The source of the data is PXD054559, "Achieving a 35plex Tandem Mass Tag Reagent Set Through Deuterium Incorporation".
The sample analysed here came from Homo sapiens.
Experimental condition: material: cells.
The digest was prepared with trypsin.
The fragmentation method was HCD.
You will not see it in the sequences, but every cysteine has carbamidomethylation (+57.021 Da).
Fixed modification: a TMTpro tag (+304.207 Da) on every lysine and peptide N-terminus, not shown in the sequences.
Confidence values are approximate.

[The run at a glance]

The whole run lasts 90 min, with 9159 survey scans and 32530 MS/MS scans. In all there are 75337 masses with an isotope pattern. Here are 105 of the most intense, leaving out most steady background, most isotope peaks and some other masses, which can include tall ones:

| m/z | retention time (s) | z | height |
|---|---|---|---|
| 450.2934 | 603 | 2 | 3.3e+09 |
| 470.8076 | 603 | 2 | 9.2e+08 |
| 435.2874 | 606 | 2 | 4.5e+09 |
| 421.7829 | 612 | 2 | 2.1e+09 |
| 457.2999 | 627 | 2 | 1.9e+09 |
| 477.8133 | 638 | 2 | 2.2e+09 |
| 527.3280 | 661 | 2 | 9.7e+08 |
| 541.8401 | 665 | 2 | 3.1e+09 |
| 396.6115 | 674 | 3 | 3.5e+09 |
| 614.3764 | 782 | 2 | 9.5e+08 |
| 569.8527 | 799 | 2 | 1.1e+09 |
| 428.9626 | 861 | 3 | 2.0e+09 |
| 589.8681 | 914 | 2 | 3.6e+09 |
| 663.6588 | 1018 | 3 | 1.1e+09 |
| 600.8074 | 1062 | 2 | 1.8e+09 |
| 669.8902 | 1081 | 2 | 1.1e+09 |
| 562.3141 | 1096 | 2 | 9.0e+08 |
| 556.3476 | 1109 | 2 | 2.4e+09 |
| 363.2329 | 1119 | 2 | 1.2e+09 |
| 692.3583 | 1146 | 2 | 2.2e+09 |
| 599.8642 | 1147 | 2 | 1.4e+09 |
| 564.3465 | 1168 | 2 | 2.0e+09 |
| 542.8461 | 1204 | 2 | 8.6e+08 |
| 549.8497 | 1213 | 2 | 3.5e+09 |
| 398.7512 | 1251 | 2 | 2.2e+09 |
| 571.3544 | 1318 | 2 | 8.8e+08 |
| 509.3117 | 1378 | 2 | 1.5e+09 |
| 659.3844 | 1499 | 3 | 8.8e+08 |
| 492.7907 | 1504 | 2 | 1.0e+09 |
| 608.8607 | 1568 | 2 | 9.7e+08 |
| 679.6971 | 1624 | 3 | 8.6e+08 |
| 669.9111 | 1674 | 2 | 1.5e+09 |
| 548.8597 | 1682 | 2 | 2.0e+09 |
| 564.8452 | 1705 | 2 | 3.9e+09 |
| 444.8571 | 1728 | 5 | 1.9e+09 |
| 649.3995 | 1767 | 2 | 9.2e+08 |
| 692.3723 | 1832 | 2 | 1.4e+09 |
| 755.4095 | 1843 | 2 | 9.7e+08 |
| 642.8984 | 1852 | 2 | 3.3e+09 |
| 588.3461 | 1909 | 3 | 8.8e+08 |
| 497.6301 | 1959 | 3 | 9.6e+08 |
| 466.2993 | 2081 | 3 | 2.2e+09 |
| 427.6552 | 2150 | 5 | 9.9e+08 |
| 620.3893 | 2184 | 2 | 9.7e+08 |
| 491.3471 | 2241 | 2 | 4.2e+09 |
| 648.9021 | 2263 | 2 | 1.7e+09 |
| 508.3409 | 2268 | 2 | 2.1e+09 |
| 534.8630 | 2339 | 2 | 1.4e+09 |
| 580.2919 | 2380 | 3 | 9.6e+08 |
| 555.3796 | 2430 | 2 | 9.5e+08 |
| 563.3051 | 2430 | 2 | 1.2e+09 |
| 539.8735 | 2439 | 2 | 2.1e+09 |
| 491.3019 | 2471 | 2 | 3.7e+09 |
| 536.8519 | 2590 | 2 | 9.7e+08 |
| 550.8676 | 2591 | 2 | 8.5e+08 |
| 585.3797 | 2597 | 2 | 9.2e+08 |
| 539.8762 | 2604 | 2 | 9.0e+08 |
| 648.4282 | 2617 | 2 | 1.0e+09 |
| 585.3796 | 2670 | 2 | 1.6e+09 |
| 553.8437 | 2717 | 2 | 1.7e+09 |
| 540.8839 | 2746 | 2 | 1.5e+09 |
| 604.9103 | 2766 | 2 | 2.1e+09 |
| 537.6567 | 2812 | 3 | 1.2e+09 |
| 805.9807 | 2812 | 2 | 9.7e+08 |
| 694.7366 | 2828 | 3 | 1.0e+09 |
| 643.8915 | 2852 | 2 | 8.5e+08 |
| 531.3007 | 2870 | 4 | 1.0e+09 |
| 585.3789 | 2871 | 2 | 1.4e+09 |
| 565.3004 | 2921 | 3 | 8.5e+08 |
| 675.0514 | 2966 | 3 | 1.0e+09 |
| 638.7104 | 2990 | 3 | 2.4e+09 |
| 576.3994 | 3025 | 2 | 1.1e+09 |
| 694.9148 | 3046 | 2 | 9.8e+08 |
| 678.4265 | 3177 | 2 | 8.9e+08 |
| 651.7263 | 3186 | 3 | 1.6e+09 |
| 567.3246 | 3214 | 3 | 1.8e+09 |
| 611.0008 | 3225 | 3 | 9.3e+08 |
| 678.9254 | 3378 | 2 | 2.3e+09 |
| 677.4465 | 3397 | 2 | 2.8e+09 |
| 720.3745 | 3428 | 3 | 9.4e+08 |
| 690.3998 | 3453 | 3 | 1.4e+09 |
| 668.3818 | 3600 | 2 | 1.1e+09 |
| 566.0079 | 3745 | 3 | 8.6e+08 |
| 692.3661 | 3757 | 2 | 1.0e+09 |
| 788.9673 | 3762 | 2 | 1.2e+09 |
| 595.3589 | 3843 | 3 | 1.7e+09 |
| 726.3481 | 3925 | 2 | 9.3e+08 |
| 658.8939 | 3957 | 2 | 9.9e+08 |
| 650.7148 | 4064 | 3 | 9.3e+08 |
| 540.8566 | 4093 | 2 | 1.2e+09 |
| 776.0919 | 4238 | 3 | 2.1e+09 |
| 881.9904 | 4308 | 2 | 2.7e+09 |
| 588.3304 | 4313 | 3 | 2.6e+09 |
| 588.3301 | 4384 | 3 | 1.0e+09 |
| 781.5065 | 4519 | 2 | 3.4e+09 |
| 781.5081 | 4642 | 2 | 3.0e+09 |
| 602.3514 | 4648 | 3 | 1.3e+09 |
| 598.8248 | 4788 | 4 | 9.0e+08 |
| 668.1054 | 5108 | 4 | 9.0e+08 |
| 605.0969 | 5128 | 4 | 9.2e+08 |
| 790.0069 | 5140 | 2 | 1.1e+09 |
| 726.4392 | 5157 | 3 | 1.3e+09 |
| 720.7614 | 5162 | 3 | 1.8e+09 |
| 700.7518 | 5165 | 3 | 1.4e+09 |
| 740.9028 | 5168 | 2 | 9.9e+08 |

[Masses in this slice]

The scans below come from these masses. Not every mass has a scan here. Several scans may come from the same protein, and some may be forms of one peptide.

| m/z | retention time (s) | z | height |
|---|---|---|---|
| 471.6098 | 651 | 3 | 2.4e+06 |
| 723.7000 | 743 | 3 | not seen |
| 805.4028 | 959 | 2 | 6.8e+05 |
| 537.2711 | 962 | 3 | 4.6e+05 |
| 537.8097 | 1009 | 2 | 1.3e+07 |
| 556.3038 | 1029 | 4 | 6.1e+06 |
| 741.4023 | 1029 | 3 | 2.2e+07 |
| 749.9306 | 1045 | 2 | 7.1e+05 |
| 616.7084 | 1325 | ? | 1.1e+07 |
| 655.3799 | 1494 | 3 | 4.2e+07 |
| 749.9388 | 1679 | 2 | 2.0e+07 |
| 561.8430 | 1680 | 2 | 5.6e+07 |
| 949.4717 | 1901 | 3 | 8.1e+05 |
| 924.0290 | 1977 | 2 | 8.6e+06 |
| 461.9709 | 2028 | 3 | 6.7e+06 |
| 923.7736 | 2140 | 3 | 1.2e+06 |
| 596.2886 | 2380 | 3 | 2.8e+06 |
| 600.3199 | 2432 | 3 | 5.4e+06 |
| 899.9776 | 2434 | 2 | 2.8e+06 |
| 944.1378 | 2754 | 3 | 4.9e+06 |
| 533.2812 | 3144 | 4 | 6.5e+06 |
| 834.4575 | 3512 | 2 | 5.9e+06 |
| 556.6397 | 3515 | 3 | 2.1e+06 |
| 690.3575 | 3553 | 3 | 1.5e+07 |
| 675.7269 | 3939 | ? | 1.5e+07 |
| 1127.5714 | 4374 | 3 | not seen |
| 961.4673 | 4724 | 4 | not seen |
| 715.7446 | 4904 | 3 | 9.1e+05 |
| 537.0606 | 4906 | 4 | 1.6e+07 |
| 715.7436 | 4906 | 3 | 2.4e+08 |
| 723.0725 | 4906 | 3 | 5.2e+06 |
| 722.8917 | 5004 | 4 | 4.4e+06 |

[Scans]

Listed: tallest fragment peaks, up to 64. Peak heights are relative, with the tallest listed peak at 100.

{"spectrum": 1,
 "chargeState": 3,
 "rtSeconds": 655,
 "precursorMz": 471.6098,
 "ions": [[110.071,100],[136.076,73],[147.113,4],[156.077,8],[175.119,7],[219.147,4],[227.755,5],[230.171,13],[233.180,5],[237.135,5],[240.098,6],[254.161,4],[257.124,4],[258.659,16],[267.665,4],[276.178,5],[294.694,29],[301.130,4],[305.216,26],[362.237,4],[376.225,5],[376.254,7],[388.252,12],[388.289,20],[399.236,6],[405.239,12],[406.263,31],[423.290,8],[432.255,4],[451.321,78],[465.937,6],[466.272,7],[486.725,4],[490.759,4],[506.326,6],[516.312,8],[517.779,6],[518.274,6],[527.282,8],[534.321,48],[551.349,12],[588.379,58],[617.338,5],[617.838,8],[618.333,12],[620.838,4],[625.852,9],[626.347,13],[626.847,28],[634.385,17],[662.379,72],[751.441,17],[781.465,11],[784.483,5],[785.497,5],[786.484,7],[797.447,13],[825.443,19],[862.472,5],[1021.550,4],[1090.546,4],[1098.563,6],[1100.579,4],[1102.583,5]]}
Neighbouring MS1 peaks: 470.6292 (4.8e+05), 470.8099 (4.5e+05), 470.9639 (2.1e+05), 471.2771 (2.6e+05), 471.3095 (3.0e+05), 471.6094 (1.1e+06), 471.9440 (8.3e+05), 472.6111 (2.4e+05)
Peak annotations: 451.32 is y1 +K, 588.38 is y2 +H, 294.69 is y2^2+, 751.44 is y3 +Y, 376.23 is y3^2+, 362.24 is b1 +G, 662.38 is b4 +QTA, 825.44 is b5 +Y, 517.78 is y6-NH3^2+, 634.39 is a4, 797.45 is a5, 465.94 is precursor-NH3^3+, 301.13 is internal YH, 110.07 is immonium H, 136.08 is immonium Y, 305.22 is tag ion, 466.27 is precursor-NH3^3+ M+1
Candidate sequences:
  GQTAYHK	0.90

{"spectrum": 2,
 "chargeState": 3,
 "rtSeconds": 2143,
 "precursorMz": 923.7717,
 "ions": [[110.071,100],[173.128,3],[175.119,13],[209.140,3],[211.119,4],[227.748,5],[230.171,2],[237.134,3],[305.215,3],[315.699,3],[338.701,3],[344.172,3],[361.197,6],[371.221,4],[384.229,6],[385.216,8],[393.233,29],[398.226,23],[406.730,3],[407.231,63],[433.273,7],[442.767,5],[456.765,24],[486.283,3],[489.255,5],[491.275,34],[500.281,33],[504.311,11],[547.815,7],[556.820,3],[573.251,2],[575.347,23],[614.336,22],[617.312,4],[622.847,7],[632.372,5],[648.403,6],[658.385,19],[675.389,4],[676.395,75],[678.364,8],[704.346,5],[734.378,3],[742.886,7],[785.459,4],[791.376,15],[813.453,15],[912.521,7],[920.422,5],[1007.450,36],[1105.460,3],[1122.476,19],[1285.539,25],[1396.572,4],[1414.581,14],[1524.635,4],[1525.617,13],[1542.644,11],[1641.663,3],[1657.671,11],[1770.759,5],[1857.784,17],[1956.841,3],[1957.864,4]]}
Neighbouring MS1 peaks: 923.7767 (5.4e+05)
Peak annotations: 175.12 is y1 +R, 361.20 is y2 +W, 489.26 is y3 +Q, 617.31 is y4 +Q, 704.35 is y5 +S, 791.38 is y6 +S, 920.42 is y7 +E, 1007.45 is y8 +S, 1122.48 is y9 +D, 1285.54 is y10 +Y, 1414.58 is y11 +E, 1542.64 is y12 +Q, 1657.67 is y13 +D, 1770.76 is y14 +L, 1857.78 is y15 +S, 1956.84 is y16 +V, 433.27 is b1 +Q, 504.31 is b2 +A, 575.35 is b3 +A, 676.40 is b4 +T, 813.45 is b5 +H, 407.23 is b5^2+, 912.52 is b6 +V, 456.77 is b6^2+, 500.28 is b7^2+ +S, 556.82 is b8^2+ +L, 614.34 is b9^2+ +D, 678.36 is b10^2+ +Q, 742.89 is b11^2+ +E, 344.17 is y2-NH3, 1105.46 is y9-NH3, 1396.57 is y11-H2O, 1524.64 is y12-H2O, 1525.62 is y12-NH3, 658.39 is b4-H2O, 398.23 is b5-H2O^2+, 491.28 is b7-H2O^2+, 547.82 is b8-H2O^2+, 734.38 is b11-NH3^2+, 648.40 is a4, 785.46 is a5, 209.14 is internal HV-CO, 237.13 is internal HV, 110.07 is immonium H, 305.22 is tag ion
Candidate sequences:
  QAATHVSLDQEYDSESSQQWR	0.99

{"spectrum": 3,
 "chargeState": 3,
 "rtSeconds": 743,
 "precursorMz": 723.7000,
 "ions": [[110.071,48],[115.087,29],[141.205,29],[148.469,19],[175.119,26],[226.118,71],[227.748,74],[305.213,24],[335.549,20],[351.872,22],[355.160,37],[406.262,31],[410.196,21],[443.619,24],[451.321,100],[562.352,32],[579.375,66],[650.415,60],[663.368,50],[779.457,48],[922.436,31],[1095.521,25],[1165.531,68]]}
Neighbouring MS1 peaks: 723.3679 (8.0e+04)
Peak annotations: 451.32 is y1 +K, 579.38 is y2 +Q, 650.42 is y3 +A, 779.46 is y4 +E, 406.26 is b1 +T, 663.37 is b3 +QE, 922.44 is b6 +SGD, 1165.53 is b8 +QD, 562.35 is y2-NH3, 226.12 is internal PQ, 355.16 is internal PQE, 305.21 is tag ion
Candidate sequences:
  TQESGDQDPQEAQK	0.98

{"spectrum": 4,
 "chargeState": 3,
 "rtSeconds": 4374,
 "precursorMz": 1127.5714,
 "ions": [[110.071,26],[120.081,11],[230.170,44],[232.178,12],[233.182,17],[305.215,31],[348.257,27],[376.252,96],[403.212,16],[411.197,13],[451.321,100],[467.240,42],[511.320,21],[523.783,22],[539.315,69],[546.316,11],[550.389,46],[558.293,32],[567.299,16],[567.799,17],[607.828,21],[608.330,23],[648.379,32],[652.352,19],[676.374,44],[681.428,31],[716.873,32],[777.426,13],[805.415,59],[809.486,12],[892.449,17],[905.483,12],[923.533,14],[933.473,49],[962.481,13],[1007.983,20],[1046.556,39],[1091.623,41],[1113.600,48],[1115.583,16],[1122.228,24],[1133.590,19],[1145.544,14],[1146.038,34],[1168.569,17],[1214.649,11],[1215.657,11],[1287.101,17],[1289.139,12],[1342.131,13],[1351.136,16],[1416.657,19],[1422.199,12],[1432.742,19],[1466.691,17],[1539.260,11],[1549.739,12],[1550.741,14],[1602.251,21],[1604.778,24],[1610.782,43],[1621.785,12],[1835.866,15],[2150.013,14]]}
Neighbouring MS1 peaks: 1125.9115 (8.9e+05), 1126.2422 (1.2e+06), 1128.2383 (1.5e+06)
Peak annotations: 451.32 is y1 +K, 550.39 is y2 +V, 681.43 is y3 +M, 809.49 is y4 +Q, 923.53 is y5 +N, 1091.62 is y7 +PA, 546.32 is y7^2+, 1549.74 is y10 +CFE[Cation:Na], 1835.87 is y13 +TNA, 376.25 is b1 +A, 539.32 is b2 +Y, 676.37 is b3 +H, 805.42 is b4 +E, 403.21 is b4^2+, 933.47 is b5 +Q, 467.24 is b5^2+, 1046.56 is b6 +L, 523.78 is b6^2+, 1133.59 is b7 +S, 567.30 is b7^2+, 652.35 is b9^2+ +VA, 1432.74 is b10 +E, 716.87 is b10^2+, 1145.54 is b17^2+, 1115.58 is b7-H2O, 558.29 is b7-H2O^2+, 1214.65 is b8-H2O, 607.83 is b8-H2O^2+, 1342.13 is b21-NH3^2+, 348.26 is a1, 511.32 is a2, 648.38 is a3, 777.43 is a4, 905.48 is a5, 411.20 is internal PANQ, 110.07 is immonium H, 120.08 is immonium F, 305.22 is tag ion, 567.80 is b7^2+ M+1, 608.33 is b8-H2O^2+ M+1, 1146.04 is b17^2+ M+1, 1215.66 is b8-H2O M+1, 1550.74 is y10 M+1
Candidate sequences:
  AYHEQLSVAEITNACFEPANQMVK with a sodium ion in place of a proton (+21.982 Da) (unlocalised)	0.90

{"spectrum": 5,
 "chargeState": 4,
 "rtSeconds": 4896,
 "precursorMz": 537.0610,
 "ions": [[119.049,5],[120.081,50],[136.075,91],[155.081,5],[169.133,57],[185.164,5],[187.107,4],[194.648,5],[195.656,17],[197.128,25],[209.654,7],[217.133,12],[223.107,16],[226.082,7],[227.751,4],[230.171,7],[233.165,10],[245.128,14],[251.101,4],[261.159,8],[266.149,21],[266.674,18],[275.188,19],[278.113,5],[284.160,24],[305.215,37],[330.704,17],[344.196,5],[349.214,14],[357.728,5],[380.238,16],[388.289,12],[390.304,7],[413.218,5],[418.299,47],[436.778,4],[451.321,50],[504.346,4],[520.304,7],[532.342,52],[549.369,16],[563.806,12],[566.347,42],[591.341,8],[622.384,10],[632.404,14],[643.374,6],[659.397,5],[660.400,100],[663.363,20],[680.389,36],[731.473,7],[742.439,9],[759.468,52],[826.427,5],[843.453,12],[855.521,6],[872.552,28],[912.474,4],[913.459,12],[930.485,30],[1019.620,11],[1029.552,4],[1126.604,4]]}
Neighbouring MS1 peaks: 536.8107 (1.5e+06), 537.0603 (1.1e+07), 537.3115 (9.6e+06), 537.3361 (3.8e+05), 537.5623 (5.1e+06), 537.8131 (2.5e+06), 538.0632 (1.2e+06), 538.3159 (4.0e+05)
Peak annotations: 451.32 is y1 +K, 566.35 is y2 +D, 680.39 is y3 +N, 843.45 is y4 +Y, 930.49 is y5 +S, 1029.55 is y6 +V, 1126.60 is y7 +P, 563.81 is y7^2+, 418.30 is b1 +L, 532.34 is b2 +N, 660.40 is b3 +Q, 759.47 is b4 +V, 872.55 is b5 +I, 1019.62 is b6 +F, 663.36 is y3-NH3, 826.43 is y4-NH3, 912.47 is y5-H2O, 913.46 is y5-NH3, 643.37 is b3-NH3, 742.44 is b4-NH3, 855.52 is b5-NH3, 390.30 is a1, 504.35 is a2, 632.40 is a3, 731.47 is a4, 169.13 is internal PV-CO, 187.11 is internal VS, 197.13 is internal PV, 217.13 is internal FP-CO, 223.11 is internal SY-CO, 233.17 is internal IF-CO, 245.13 is internal FP, 251.10 is internal SY, 261.16 is internal IF, 266.15 is internal PVS-H2O, 278.11 is internal YN, 284.16 is internal PVS, 344.20 is internal FPV, 120.08 is immonium F, 136.08 is immonium Y, 305.22 is tag ion
Candidate sequences:
  LNQVIFPVSYNDK	0.99

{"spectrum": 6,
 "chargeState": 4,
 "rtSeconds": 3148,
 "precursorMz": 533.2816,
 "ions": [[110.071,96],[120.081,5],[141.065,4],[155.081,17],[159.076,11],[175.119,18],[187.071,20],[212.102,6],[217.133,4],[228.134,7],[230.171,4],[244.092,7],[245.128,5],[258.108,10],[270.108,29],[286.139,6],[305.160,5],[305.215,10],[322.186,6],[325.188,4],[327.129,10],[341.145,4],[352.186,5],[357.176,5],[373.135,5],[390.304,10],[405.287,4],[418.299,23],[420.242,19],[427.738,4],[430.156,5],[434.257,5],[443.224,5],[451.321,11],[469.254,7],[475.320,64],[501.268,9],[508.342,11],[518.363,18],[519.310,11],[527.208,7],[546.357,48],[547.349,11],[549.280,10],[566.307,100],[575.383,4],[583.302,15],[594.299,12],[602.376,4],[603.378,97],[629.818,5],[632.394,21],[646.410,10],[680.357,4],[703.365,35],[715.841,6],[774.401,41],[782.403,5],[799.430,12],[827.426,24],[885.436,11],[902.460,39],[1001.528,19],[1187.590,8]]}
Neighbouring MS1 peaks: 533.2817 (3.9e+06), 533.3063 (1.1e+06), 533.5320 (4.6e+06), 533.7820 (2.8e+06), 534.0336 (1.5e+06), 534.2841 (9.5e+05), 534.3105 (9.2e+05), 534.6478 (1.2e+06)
Peak annotations: 175.12 is y1 +R, 322.19 is y2 +F, 469.25 is y3 +F, 566.31 is y4 +P, 703.37 is y5 +H, 352.19 is y5^2+, 774.40 is y6 +A, 902.46 is y7 +Q, 1001.53 is y8 +V, 501.27 is y8^2+, 1187.59 is y10 +GE, 594.30 is y10^2+, 629.82 is y11^2+ +A, 715.84 is y13^2+ +GD, 418.30 is b1 +L, 475.32 is b2 +G, 546.36 is b3 +A, 603.38 is b4 +G, 305.16 is y2-NH3, 549.28 is y4-NH3, 885.44 is y7-NH3, 443.22 is y7-NH3^2+, 390.30 is a1, 518.36 is a3, 575.38 is a4, 155.08 is internal GP, 159.08 is internal DA-CO, 187.07 is internal DA, 212.10 is internal GPG, 217.13 is internal PF-CO, 228.13 is internal VQ, 244.09 is internal GDA, 245.13 is internal PF, 258.11 is internal AGE, 270.11 is internal PGD, 286.14 is internal GEV, 327.13 is internal GPGD, 341.15 is internal PGDA, 357.18 is internal EVQ, 373.14 is internal DAGE, 527.21 is internal PGDAGE, 110.07 is immonium H, 120.08 is immonium F, 305.22 is tag ion
Candidate sequences:
  LGAGPGDAGEVQAHPFFR	0.99

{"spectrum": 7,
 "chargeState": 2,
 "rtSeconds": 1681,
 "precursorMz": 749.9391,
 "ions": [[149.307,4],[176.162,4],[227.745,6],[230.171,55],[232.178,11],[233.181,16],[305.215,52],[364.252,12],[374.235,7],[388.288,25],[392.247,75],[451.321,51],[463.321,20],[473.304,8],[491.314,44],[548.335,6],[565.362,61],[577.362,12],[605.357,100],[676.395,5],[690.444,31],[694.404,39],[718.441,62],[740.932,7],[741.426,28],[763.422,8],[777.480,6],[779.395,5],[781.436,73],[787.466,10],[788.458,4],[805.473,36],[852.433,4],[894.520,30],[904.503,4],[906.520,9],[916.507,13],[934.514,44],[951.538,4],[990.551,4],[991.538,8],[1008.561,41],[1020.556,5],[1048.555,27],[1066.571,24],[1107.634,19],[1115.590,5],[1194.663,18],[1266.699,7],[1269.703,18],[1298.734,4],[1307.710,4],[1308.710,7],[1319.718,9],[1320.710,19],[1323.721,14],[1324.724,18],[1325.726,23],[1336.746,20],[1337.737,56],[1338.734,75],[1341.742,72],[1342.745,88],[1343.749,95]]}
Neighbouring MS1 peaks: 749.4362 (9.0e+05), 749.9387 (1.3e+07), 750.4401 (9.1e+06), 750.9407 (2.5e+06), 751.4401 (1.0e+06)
Peak annotations: 451.32 is y1 +K, 565.36 is y2 +N, 694.40 is y3 +E, 781.44 is y4 +S, 894.52 is y5 +L, 1008.56 is y6 +N, 1107.63 is y7 +V, 392.25 is b1 +S, 491.31 is b2 +V, 605.36 is b3 +N, 718.44 is b4 +L, 805.47 is b5 +S, 934.51 is b6 +E, 1048.56 is b7 +N, 548.34 is y2-NH3, 676.40 is y3-H2O, 763.42 is y4-H2O, 990.55 is y6-H2O, 991.54 is y6-NH3, 473.30 is b2-H2O, 787.47 is b5-H2O, 916.51 is b6-H2O, 364.25 is a1, 463.32 is a2, 577.36 is a3, 690.44 is a4, 777.48 is a5, 906.52 is a6, 1020.56 is a7, 740.93 is precursor-H2O^2+, 741.43 is precursor-NH3^2+, 305.22 is tag ion
Candidate sequences:
  SVNLSENK	0.99

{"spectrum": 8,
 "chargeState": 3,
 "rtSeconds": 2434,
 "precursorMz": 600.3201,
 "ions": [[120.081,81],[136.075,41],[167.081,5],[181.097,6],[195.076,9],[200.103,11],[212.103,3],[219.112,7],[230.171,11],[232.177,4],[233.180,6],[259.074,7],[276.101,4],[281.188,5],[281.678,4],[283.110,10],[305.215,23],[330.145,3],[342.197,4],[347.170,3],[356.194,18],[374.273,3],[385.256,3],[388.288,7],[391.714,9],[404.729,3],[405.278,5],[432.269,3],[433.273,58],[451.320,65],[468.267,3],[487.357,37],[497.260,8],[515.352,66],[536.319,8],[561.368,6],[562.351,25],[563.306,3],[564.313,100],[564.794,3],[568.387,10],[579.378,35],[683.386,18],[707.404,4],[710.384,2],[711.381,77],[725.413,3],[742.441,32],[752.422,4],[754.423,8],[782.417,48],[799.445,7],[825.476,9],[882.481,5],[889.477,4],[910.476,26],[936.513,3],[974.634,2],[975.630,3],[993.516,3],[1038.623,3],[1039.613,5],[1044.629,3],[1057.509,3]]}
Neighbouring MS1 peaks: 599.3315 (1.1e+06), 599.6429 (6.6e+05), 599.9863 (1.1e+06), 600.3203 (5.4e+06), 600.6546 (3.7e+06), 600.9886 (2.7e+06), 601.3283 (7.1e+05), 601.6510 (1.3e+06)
Peak annotations: 451.32 is y1 +K, 579.38 is y2 +Q, 742.44 is y3 +Y, 889.48 is y4 +M[Oxidation], 433.27 is b1 +Q, 564.31 is b2 +M, 711.38 is b3 +F, 782.42 is b4 +A, 910.48 is b5 +Q, 1057.51 is b6 +M[Oxidation], 561.37 is y2-H2O, 562.35 is y2-NH3, 281.68 is y2-NH3^2+, 725.41 is y3-NH3, 825.48 is y4-CH4SO, 993.52 is b6-CH4SO, 405.28 is a1, 536.32 is a2, 683.39 is a3, 754.42 is a4, 882.48 is a5, 200.10 is internal AQ, 219.11 is internal FA, 276.10 is internal QM[Oxidation], 347.17 is internal FAQ, 120.08 is immonium F, 136.08 is immonium Y, 305.22 is tag ion
Candidate sequences:
  QMFAQM[Oxidation]YQK	0.99

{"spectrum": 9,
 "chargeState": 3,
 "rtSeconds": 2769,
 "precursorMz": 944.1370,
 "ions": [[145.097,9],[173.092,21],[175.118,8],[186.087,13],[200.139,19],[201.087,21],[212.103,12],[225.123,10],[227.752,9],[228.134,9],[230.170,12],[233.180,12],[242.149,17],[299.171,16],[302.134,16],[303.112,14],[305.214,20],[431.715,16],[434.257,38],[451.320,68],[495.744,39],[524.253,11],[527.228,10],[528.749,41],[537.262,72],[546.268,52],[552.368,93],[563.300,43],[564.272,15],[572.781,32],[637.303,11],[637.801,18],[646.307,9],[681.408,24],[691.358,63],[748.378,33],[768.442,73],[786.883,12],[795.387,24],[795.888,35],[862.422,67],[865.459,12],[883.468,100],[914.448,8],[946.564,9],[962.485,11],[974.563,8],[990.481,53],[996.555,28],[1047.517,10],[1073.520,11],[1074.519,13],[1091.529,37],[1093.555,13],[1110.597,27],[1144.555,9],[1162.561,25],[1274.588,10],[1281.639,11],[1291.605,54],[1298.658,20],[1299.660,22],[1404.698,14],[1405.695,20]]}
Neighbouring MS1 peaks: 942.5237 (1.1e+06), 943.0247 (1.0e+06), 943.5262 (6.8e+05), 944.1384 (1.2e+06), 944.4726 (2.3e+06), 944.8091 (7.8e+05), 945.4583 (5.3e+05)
Peak annotations: 451.32 is y1 +K, 552.37 is y2 +T, 681.41 is y3 +E, 768.44 is y4 +S, 883.47 is y5 +D, 996.56 is y6 +I, 1110.60 is y7 +N, 1298.66 is y9 +GM, 434.26 is b1 +E, 563.30 is b2 +E, 691.36 is b3 +Q, 748.38 is b4 +G, 862.42 is b5 +N, 990.48 is b6 +Q, 1091.53 is b7 +T, 1162.56 is b8 +A, 1291.61 is b9 +E, 1404.70 is b10 +L, 865.46 is y5-H2O, 1281.64 is y9-NH3, 1073.52 is b7-H2O, 1144.56 is b8-H2O, 1274.59 is b9-NH3, 962.49 is a6, 145.10 is internal TA-CO, 173.09 is internal TA, 186.09 is internal QG, 200.14 is internal NI-CO, 201.09 is internal AE, 228.13 is internal NI, 242.15 is internal LQ, 299.17 is internal LQG, 302.13 is internal TAE, 303.11 is internal GMN, 305.21 is tag ion, 1074.52 is b7-H2O M+1, 1299.66 is y9 M+1, 1405.70 is b10 M+1
Candidate sequences:
  EEQGNQTAELQGMNIDSETK	0.99

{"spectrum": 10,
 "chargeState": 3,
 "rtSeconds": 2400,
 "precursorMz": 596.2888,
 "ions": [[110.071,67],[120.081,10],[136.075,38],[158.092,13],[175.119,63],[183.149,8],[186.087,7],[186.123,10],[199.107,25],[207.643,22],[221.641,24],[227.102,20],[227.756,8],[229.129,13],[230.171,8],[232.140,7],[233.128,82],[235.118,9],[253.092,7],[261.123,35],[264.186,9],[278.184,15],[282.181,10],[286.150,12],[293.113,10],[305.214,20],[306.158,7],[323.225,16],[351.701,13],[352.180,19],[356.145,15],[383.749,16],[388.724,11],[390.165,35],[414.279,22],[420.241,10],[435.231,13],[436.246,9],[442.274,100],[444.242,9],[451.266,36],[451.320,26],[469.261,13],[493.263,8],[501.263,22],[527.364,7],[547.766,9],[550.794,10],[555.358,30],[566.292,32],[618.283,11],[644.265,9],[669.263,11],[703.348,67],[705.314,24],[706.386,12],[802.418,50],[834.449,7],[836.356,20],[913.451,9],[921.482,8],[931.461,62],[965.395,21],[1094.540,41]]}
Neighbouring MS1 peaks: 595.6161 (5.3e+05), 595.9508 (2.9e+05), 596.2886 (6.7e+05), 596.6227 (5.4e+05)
Peak annotations: no assignments
Candidate sequences: not identified

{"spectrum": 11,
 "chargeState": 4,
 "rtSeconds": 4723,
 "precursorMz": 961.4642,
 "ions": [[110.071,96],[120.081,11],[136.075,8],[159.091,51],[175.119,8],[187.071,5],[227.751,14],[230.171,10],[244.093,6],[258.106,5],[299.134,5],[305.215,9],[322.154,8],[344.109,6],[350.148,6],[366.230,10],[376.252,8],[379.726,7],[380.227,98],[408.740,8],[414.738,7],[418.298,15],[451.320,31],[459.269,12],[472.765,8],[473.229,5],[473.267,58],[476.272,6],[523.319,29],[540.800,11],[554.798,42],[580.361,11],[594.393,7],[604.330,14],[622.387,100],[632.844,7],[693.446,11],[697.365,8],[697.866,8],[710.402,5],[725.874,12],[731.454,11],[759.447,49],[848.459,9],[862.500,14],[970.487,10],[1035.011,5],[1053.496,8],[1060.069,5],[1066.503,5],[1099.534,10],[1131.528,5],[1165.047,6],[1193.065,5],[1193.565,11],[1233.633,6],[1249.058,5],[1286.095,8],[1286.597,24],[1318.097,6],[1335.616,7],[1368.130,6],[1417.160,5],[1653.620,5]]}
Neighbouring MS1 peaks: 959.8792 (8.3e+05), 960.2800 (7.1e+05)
Peak annotations: 451.32 is y1 +K, 580.36 is y2 +E, 693.45 is y3 +L, 1066.50 is y16^2+, 1318.10 is y21^2+, 376.25 is b1 +A, 523.32 is b2 +F, 622.39 is b3 +V, 759.45 is b4 +H, 380.23 is b4^2+, 473.27 is b5^2+ +W, 554.80 is b6^2+ +Y, 604.33 is b7^2+ +V, 632.84 is b8^2+ +G, 697.37 is b9^2+ +E, 725.87 is b10^2+ +G, 1286.10 is y21-CH4SO^2+, 594.39 is a3, 731.45 is a4, 187.07 is internal GE, 244.09 is internal GEG, 322.15 is internal WY-CO, 350.15 is internal WY, 110.07 is immonium H, 120.08 is immonium F, 136.08 is immonium Y, 159.09 is immonium W, 305.22 is tag ion, 697.87 is b9^2+ M+1, 1286.60 is y21-CH4SO^2+ M+1
Candidate sequences:
  AFVHWYVGEGMEEGEFSEAREDM[Oxidation]AALEK as its M+1 isotope	0.90

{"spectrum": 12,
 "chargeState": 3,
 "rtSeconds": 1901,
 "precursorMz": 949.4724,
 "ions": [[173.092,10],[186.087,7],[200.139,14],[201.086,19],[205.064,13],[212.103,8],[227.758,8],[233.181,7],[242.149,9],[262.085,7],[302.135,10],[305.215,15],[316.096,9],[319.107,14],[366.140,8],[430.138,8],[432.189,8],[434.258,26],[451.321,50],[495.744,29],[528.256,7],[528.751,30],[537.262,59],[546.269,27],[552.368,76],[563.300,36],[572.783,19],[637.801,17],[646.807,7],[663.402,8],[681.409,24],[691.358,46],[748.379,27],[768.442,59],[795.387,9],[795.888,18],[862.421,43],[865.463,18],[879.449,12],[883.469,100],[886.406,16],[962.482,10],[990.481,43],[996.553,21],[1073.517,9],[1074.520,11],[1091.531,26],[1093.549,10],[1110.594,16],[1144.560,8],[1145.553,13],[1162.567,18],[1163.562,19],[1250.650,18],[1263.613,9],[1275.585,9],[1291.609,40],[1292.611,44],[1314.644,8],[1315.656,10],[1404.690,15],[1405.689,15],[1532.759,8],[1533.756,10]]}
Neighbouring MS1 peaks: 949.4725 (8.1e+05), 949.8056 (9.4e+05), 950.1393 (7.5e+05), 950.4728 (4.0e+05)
Relative to scan 9, the neutral mass is about 16.01 Da heavier. Recurring here: that scan's b10, y1, y2, y3, y4, y5, y6 and y7. Shifted by that mass: that scan's y9 to 1314.64.
Peak annotations: 451.32 is y1 +K, 552.37 is y2 +T, 681.41 is y3 +E, 768.44 is y4 +S, 883.47 is y5 +D, 996.55 is y6 +I, 1110.59 is y7 +N, 1314.64 is y9 +GM[Oxidation], 434.26 is b1 +E, 563.30 is b2 +E, 691.36 is b3 +Q, 748.38 is b4 +G, 862.42 is b5 +N, 990.48 is b6 +Q, 1091.53 is b7 +T, 1162.57 is b8 +A, 1291.61 is b9 +E, 1404.69 is b10 +L, 1532.76 is b11 +Q, 663.40 is y3-H2O, 865.46 is y5-H2O, 1250.65 is y9-CH4SO, 1073.52 is b7-H2O, 1144.56 is b8-H2O, 962.48 is a6, 1263.61 is a9, 173.09 is internal TA, 186.09 is internal QG, 201.09 is internal AE, 205.06 is internal GM[Oxidation], 242.15 is internal LQ, 262.09 is internal M[Oxidation]N, 302.14 is internal TAE, 319.11 is internal GM[Oxidation]N, 432.19 is internal GM[Oxidation]NI, 305.22 is tag ion, 1074.52 is b7-H2O M+1, 1163.56 is b8 M+1, 1292.61 is b9 M+1, 1315.66 is y9 M+1, 1405.69 is b10 M+1, 1533.76 is b11 M+1
Candidate sequences:
  EEQGNQTAELQGM[Oxidation]NIDSETK	0.99

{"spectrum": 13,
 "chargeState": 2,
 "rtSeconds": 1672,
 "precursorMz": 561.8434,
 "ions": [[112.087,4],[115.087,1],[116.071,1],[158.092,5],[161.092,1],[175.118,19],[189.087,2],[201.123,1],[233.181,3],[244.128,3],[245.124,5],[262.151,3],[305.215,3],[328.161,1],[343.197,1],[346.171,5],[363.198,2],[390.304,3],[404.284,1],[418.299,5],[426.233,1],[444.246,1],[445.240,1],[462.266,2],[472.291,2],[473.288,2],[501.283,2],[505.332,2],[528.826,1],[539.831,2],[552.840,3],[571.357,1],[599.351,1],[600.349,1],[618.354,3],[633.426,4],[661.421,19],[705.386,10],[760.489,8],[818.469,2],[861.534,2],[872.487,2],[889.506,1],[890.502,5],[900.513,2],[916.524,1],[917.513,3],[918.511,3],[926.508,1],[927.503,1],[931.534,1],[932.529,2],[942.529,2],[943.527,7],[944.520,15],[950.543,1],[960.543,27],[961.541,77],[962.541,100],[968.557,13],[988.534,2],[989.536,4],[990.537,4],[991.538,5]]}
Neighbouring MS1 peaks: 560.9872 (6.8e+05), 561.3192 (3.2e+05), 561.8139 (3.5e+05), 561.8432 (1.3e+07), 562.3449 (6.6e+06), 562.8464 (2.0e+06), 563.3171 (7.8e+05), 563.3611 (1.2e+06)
Peak annotations: 175.12 is y1 +R, 262.15 is y2 +S, 363.20 is y3 +T, 462.27 is y4 +V, 618.35 is y6 +GV, 705.39 is y7 +S, 418.30 is b1 +L, 505.33 is b2 +S, 661.42 is b4 +GV, 760.49 is b5 +V, 861.53 is b6 +T, 158.09 is y1-NH3, 245.12 is y2-NH3, 346.17 is y3-NH3, 445.24 is y4-NH3, 600.35 is y6-H2O, 390.30 is a1, 633.43 is a4, 552.84 is precursor-H2O^2+, 244.13 is internal SGV, 343.20 is internal SGVV, 112.09 is immonium R-NH3, 305.22 is tag ion
Candidate sequences:
  LSGVVTSR	0.99

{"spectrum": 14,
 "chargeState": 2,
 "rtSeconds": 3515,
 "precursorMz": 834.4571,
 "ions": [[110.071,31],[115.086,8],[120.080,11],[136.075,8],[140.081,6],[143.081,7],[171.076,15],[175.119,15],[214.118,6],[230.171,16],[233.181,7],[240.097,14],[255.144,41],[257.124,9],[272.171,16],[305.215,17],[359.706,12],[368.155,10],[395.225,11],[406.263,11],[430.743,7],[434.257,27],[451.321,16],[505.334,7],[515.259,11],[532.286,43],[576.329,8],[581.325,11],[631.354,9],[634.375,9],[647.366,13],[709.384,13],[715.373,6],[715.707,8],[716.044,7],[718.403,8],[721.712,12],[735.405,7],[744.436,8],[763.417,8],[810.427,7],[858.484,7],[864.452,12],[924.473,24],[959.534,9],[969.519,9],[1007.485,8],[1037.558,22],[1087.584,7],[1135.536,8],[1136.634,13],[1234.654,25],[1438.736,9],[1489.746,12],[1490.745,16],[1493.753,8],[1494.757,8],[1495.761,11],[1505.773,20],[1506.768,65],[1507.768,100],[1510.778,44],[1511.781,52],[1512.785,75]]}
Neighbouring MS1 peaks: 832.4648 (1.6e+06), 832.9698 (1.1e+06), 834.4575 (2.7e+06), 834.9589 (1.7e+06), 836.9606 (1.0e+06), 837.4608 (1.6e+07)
Peak annotations: 175.12 is y1 +R, 272.17 is y2 +P, 532.29 is y4 +PY, 631.35 is y5 +V, 744.44 is y6 +L, 858.48 is y7 +N, 959.53 is y8 +T, 1087.58 is y9 +Q, 1234.65 is y10 +F, 434.26 is b1 +E, 581.33 is b2 +F, 709.38 is b3 +Q, 810.43 is b4 +T, 924.47 is b5 +N, 1037.56 is b6 +L, 1136.63 is b7 +V, 255.14 is y2-NH3, 515.26 is y4-NH3, 406.26 is a1, 120.08 is immonium F, 136.08 is immonium Y, 305.22 is tag ion
Candidate sequences:
  EFQTNLVPYPR	0.99

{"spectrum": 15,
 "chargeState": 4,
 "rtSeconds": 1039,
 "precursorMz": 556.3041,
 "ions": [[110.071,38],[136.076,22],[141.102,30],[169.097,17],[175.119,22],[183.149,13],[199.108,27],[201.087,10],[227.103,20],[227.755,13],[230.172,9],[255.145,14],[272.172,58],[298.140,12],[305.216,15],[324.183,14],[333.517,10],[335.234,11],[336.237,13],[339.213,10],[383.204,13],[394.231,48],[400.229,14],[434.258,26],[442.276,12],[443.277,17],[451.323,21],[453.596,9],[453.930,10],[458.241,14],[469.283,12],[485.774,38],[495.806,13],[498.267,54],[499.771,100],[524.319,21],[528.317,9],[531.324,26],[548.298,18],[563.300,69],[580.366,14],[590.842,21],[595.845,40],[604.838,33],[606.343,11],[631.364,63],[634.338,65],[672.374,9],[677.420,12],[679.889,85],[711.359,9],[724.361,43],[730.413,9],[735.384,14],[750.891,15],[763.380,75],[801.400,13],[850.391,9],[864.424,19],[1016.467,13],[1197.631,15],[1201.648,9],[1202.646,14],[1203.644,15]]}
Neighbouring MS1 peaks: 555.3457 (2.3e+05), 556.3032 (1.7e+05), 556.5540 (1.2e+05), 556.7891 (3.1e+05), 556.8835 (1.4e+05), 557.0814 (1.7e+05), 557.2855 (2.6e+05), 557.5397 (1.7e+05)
Peak annotations: 175.12 is y1 +R, 400.23 is y3 +PQ, 495.81 is y6^2+ +TGK, 531.32 is y7^2+ +A, 595.85 is y8^2+ +E, 631.36 is y9^2+ +A, 679.89 is y10^2+ +P, 453.60 is y10^3+, 730.41 is y11^2+ +T, 434.26 is b1 +E, 563.30 is b2 +E, 634.34 is b3 +A, 763.38 is b4 +E, 864.42 is b5 +T, 383.20 is y3-NH3, 606.34 is a3, 735.38 is a4, 298.14 is internal PAE, 305.22 is tag ion, 453.93 is y10^3+ M+1
Candidate sequences:
  EEAETPAEATGKPQR	0.95

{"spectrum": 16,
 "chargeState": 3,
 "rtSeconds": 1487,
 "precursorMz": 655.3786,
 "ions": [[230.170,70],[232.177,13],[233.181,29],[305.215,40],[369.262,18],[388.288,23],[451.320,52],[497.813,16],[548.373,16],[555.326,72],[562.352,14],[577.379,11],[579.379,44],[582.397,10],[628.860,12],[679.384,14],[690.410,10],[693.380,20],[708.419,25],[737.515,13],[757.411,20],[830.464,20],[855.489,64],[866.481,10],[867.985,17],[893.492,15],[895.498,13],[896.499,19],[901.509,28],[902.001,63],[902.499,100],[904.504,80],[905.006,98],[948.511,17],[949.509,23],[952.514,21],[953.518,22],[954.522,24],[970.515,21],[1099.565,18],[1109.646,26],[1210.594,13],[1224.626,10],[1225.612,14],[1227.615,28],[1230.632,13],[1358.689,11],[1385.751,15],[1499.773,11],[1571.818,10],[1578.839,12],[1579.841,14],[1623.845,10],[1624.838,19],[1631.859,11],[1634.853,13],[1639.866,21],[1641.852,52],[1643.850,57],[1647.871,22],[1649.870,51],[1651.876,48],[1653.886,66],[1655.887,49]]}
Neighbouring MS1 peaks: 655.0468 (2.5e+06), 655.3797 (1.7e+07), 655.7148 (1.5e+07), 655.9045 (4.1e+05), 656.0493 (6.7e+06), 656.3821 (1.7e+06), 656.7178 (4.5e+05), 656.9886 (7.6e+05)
Peak annotations: 451.32 is y1 +K, 579.38 is y2 +Q, 708.42 is y3 +E, 855.49 is y4 +F, 970.52 is y5 +D, 1099.57 is y6 +E, 1227.62 is y7 +Q, 737.52 is b1 +K, 369.26 is b1^2+, 497.81 is b3^2+ +QE, 1109.65 is b4 +D, 555.33 is b4^2+, 628.86 is b5^2+ +F, 1385.75 is b6 +E, 693.38 is b6^2+, 757.41 is b7^2+ +Q, 562.35 is y2-NH3, 690.41 is y3-H2O, 952.51 is y5-H2O, 1210.59 is y7-NH3, 305.22 is tag ion, 953.52 is y5-H2O M+1, 954.52 is y5-H2O M+2
Candidate sequences:
  KQEDFEQK	0.99

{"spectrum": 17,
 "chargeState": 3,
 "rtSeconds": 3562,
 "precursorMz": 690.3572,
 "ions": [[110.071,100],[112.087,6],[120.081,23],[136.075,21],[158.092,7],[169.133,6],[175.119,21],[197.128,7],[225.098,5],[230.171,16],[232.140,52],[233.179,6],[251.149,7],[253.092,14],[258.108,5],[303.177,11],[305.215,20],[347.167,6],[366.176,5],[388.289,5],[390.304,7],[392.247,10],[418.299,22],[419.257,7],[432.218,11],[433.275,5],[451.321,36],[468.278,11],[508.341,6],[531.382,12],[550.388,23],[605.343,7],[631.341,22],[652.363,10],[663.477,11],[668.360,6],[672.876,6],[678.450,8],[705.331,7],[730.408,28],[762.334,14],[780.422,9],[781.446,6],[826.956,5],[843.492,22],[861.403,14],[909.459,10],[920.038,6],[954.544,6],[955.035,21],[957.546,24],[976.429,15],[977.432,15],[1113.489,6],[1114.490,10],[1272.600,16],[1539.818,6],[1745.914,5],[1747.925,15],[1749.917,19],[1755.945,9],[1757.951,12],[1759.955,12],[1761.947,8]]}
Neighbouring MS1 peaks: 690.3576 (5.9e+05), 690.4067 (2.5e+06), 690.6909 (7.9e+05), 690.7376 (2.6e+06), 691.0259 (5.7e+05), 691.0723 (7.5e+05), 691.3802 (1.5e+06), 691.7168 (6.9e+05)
Peak annotations: 175.12 is y1 +R, 303.18 is y2 +Q, 432.22 is y3 +E, 762.33 is y7, 861.40 is y8 +V, 976.43 is y9 +D, 1113.49 is y10 +H, 468.28 is b1 +Y, 631.34 is b2 +Y, 730.41 is b3 +V, 843.49 is b4 +L, 158.09 is y1-NH3, 366.18 is internal LHD, 110.07 is immonium H, 112.09 is immonium R-NH3, 136.08 is immonium Y, 305.22 is tag ion, 977.43 is y9 M+1
Candidate sequences:
  YYVLLHDVSAGDEQR	0.99

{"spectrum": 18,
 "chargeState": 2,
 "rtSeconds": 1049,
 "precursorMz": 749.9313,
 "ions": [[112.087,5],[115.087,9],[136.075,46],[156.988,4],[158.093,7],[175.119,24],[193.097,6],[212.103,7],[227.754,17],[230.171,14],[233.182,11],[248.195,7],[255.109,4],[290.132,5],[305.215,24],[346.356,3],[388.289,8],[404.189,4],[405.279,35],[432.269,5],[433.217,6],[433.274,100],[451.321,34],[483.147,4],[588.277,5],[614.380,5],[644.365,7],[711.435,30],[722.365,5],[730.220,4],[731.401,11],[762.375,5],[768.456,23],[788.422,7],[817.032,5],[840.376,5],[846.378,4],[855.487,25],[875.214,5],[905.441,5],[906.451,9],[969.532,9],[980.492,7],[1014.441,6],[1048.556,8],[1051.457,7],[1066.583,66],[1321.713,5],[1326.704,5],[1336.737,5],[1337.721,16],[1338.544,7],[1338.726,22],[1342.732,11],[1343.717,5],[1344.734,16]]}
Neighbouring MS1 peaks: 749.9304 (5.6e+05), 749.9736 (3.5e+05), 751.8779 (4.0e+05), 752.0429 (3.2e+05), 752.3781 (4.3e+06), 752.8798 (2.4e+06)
Peak annotations: 451.32 is y1 +K, 614.38 is y2 +Y, 711.44 is y3 +P, 768.46 is y4 +G, 855.49 is y5 +S, 969.53 is y6 +N, 1066.58 is y7 +P, 433.27 is b1 +Q, 644.37 is b3 +PN, 731.40 is b4 +S, 788.42 is b5 +G, 405.28 is a1, 212.10 is internal PN, 136.08 is immonium Y, 305.22 is tag ion
Candidate sequences:
  QPNSGPYK	0.99

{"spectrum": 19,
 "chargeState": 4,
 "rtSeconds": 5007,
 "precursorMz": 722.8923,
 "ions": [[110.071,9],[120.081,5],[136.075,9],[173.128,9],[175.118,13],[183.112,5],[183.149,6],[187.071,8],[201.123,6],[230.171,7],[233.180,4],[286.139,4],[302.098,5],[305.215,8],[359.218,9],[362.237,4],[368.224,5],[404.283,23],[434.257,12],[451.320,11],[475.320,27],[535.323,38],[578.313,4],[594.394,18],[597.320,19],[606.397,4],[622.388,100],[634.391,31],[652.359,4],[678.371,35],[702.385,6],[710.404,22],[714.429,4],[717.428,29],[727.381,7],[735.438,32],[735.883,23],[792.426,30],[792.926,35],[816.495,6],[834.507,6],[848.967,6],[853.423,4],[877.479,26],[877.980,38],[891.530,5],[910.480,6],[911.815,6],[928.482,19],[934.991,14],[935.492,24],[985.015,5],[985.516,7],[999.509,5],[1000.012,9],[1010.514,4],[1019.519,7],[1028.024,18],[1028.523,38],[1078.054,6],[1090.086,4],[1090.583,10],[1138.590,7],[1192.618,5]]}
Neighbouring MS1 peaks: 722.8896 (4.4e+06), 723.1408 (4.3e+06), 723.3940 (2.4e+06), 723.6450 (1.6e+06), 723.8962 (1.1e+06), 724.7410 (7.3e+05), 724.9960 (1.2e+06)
Peak annotations: 175.12 is y1 +R, 702.39 is y6, 928.48 is y8 +PE, 578.31 is y10^2+ +AR, 678.37 is y12^2+ +TV, 735.88 is y13^2+ +D, 792.43 is y14^2+ +L, 848.97 is y15^2+ +L, 877.48 is y16^2+ +G, 934.99 is y17^2+ +D, 999.51 is y18^2+ +E, 1028.02 is y19^2+ +G, 404.28 is b1 +V, 535.32 is b2 +M, 634.39 is b3 +V, 735.44 is b4 +T, 834.51 is b5 +V, 891.53 is b6 +G, 1192.62 is b9 +EDG, 1138.59 is y10-NH3, 1019.52 is y19-NH3^2+, 717.43 is b4-H2O, 816.50 is b5-H2O, 606.40 is a3, 173.13 is internal VT-CO, 183.11 is internal VT-H2O, 187.07 is internal GE, 201.12 is internal VT, 286.14 is internal VGE, 302.10 is internal GED, 305.22 is tag ion, 792.93 is y14^2+ M+1, 877.98 is y16^2+ M+1, 935.49 is y17^2+ M+1, 1000.01 is y18^2+ M+1, 1028.52 is y19^2+ M+1
Candidate sequences:
  VMVTVGEDGLLDTVARPESLQQAR	0.99

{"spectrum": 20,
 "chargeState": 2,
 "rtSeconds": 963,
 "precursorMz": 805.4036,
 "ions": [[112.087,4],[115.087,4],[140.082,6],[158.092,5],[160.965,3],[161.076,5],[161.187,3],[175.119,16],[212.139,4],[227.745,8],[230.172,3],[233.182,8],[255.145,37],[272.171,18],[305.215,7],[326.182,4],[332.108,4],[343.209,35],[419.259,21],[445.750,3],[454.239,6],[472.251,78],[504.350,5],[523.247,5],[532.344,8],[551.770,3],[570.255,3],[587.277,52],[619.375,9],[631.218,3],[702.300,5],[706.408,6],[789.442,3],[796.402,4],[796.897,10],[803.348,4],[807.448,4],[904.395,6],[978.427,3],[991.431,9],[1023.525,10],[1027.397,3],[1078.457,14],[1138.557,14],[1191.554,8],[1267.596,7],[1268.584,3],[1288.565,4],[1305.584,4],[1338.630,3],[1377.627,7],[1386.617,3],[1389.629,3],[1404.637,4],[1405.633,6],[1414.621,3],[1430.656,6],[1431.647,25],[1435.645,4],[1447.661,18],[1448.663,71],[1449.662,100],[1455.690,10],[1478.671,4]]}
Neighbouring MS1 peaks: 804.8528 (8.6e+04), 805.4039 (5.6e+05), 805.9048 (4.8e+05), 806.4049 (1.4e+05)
Peak annotations: 175.12 is y1 +R, 272.17 is y2 +P, 343.21 is y3 +A, 472.25 is y4 +E, 587.28 is y5 +D, 702.30 is y6 +D, 803.35 is y7 +T, 904.40 is y8 +T, 991.43 is y9 +S, 1078.46 is y10 +S, 1191.55 is y11 +L, 419.26 is b1 +N, 532.34 is b2 +L, 619.38 is b3 +S, 706.41 is b4 +S, 807.45 is b5 +T, 1023.53 is b7 +TD, 1138.56 is b8 +D, 1267.60 is b9 +E, 1338.63 is b10 +A, 158.09 is y1-NH3, 255.15 is y2-NH3, 326.18 is y3-NH3, 454.24 is y4-H2O, 570.26 is y5-NH3, 789.44 is b5-H2O, 504.35 is a2, 796.40 is precursor-H2O^2+, 796.90 is precursor-NH3^2+, 332.11 is internal TDD, 112.09 is immonium R-NH3, 305.22 is tag ion
Candidate sequences:
  NLSSTTDDEAPR	0.99

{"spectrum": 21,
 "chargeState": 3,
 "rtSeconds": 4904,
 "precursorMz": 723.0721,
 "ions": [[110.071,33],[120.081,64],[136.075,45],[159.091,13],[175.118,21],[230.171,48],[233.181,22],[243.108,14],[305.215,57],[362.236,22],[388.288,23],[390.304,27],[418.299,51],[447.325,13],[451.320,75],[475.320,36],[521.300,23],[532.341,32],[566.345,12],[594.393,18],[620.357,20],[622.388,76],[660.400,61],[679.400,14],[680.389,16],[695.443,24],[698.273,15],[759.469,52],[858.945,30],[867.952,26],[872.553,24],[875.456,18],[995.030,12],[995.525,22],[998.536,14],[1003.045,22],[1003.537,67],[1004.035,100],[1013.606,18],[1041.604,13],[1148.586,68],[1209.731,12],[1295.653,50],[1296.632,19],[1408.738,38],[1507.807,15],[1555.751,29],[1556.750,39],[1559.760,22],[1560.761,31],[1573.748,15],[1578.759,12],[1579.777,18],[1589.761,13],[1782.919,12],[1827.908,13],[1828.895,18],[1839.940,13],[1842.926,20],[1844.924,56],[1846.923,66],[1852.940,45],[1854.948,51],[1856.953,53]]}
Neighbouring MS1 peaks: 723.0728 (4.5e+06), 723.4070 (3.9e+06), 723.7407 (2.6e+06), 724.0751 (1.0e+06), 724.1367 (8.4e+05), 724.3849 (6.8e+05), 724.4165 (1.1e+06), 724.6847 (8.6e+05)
Peak annotations: no assignments
Candidate sequences: none found

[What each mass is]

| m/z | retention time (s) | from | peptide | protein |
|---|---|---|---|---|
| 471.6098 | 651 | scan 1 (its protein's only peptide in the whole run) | GQTAYHK | ZMYM6 (rests on one peptide) |
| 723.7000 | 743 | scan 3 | TQESGDQDPQEAQK | LAD1 |
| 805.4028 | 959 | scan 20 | NLSSTTDDEAPR | LAD1 |
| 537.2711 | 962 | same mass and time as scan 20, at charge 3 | NLSSTTDDEAPR | LAD1 |
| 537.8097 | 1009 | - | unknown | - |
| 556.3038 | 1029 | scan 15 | EEAETPAEATGKPQR | KRI1 |
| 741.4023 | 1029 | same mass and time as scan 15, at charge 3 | EEAETPAEATGKPQR | KRI1 |
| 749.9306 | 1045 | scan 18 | QPNSGPYK | RPS6KB1 |
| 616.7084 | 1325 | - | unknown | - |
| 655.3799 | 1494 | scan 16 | KQEDFEQK | KRI1 |
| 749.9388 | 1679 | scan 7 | SVNLSENK | TRAPPC8 |
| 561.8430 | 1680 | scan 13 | LSGVVTSR | LAD1 |
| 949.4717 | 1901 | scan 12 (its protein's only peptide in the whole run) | EEQGNQTAELQGM[Oxidation]NIDSETK | PANX1 (rests on one peptide) |
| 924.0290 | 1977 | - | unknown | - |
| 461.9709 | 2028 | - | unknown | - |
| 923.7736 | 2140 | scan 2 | QAATHVSLDQEYDSESSQQWR | TRAPPC8 |
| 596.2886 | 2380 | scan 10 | unknown | - |
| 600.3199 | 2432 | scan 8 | QMFAQM[Oxidation]YQK | ANXA7 |
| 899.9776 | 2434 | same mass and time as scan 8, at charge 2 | QMFAQM[Oxidation]YQK | ANXA7 |
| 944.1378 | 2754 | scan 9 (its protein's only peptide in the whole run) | EEQGNQTAELQGMNIDSETK | PANX1 (rests on one peptide) |
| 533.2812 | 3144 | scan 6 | LGAGPGDAGEVQAHPFFR | RPS6KB1 |
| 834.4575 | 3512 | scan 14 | EFQTNLVPYPR | TUBA1B (or a close relative) |
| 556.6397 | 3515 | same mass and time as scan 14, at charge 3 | EFQTNLVPYPR | TUBA1B (or a close relative) |
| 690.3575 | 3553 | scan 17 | YYVLLHDVSAGDEQR | TRAPPC8 |
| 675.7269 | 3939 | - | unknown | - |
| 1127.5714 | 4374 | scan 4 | AYHEQLSVAEITNACFEPANQMVK plus a sodium ion in place of a proton (+21.982 Da), site not determined | TUBA1B (or a close relative) |
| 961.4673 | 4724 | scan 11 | AFVHWYVGEGMEEGEFSEAREDM[Oxidation]AALEK as its M+1 isotope | TUBA1B (or a close relative) |
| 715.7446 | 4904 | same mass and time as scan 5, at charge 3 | LNQVIFPVSYNDK | NAA50 |
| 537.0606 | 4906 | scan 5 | LNQVIFPVSYNDK | NAA50 |
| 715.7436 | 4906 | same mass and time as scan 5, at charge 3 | LNQVIFPVSYNDK | NAA50 |
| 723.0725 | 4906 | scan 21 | unknown | - |
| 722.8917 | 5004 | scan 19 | VMVTVGEDGLLDTVARPESLQQAR | HELZ2 |

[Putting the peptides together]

- Scans 2, 7 and 17: 3 peptides of Trafficking protein particle complex subunit 8 (TRAPPC8, Q9Y2L5). These scans cover residues 192-206, 691-711 and 1137-1144 of its 1435 residues.
- Scans 3, 13 and 20: 3 peptides of Ladinin-1 (LAD1, O00515). These scans cover residues 36-47, 467-474 and 482-495 of its 517 residues.
- Scans 4, 11 and 14: 3 peptides of Tubulin alpha-1B chain (TUBA1B, P68363). These scans cover residues 254-264, 281-304 and 403-430 of its 451 residues. Each could also come from a close relative.
- Scans 6 and 18: 2 peptides of Ribosomal protein S6 kinase beta-1 (RPS6KB1, P23443). These scans cover residues 336-353 and 500-507 of its 525 residues.
- Scans 15 and 16: 2 peptides of Protein KRI1 homolog (KRI1, Q8N9T8). These scans cover residues 290-297 and 593-607 of its 703 residues.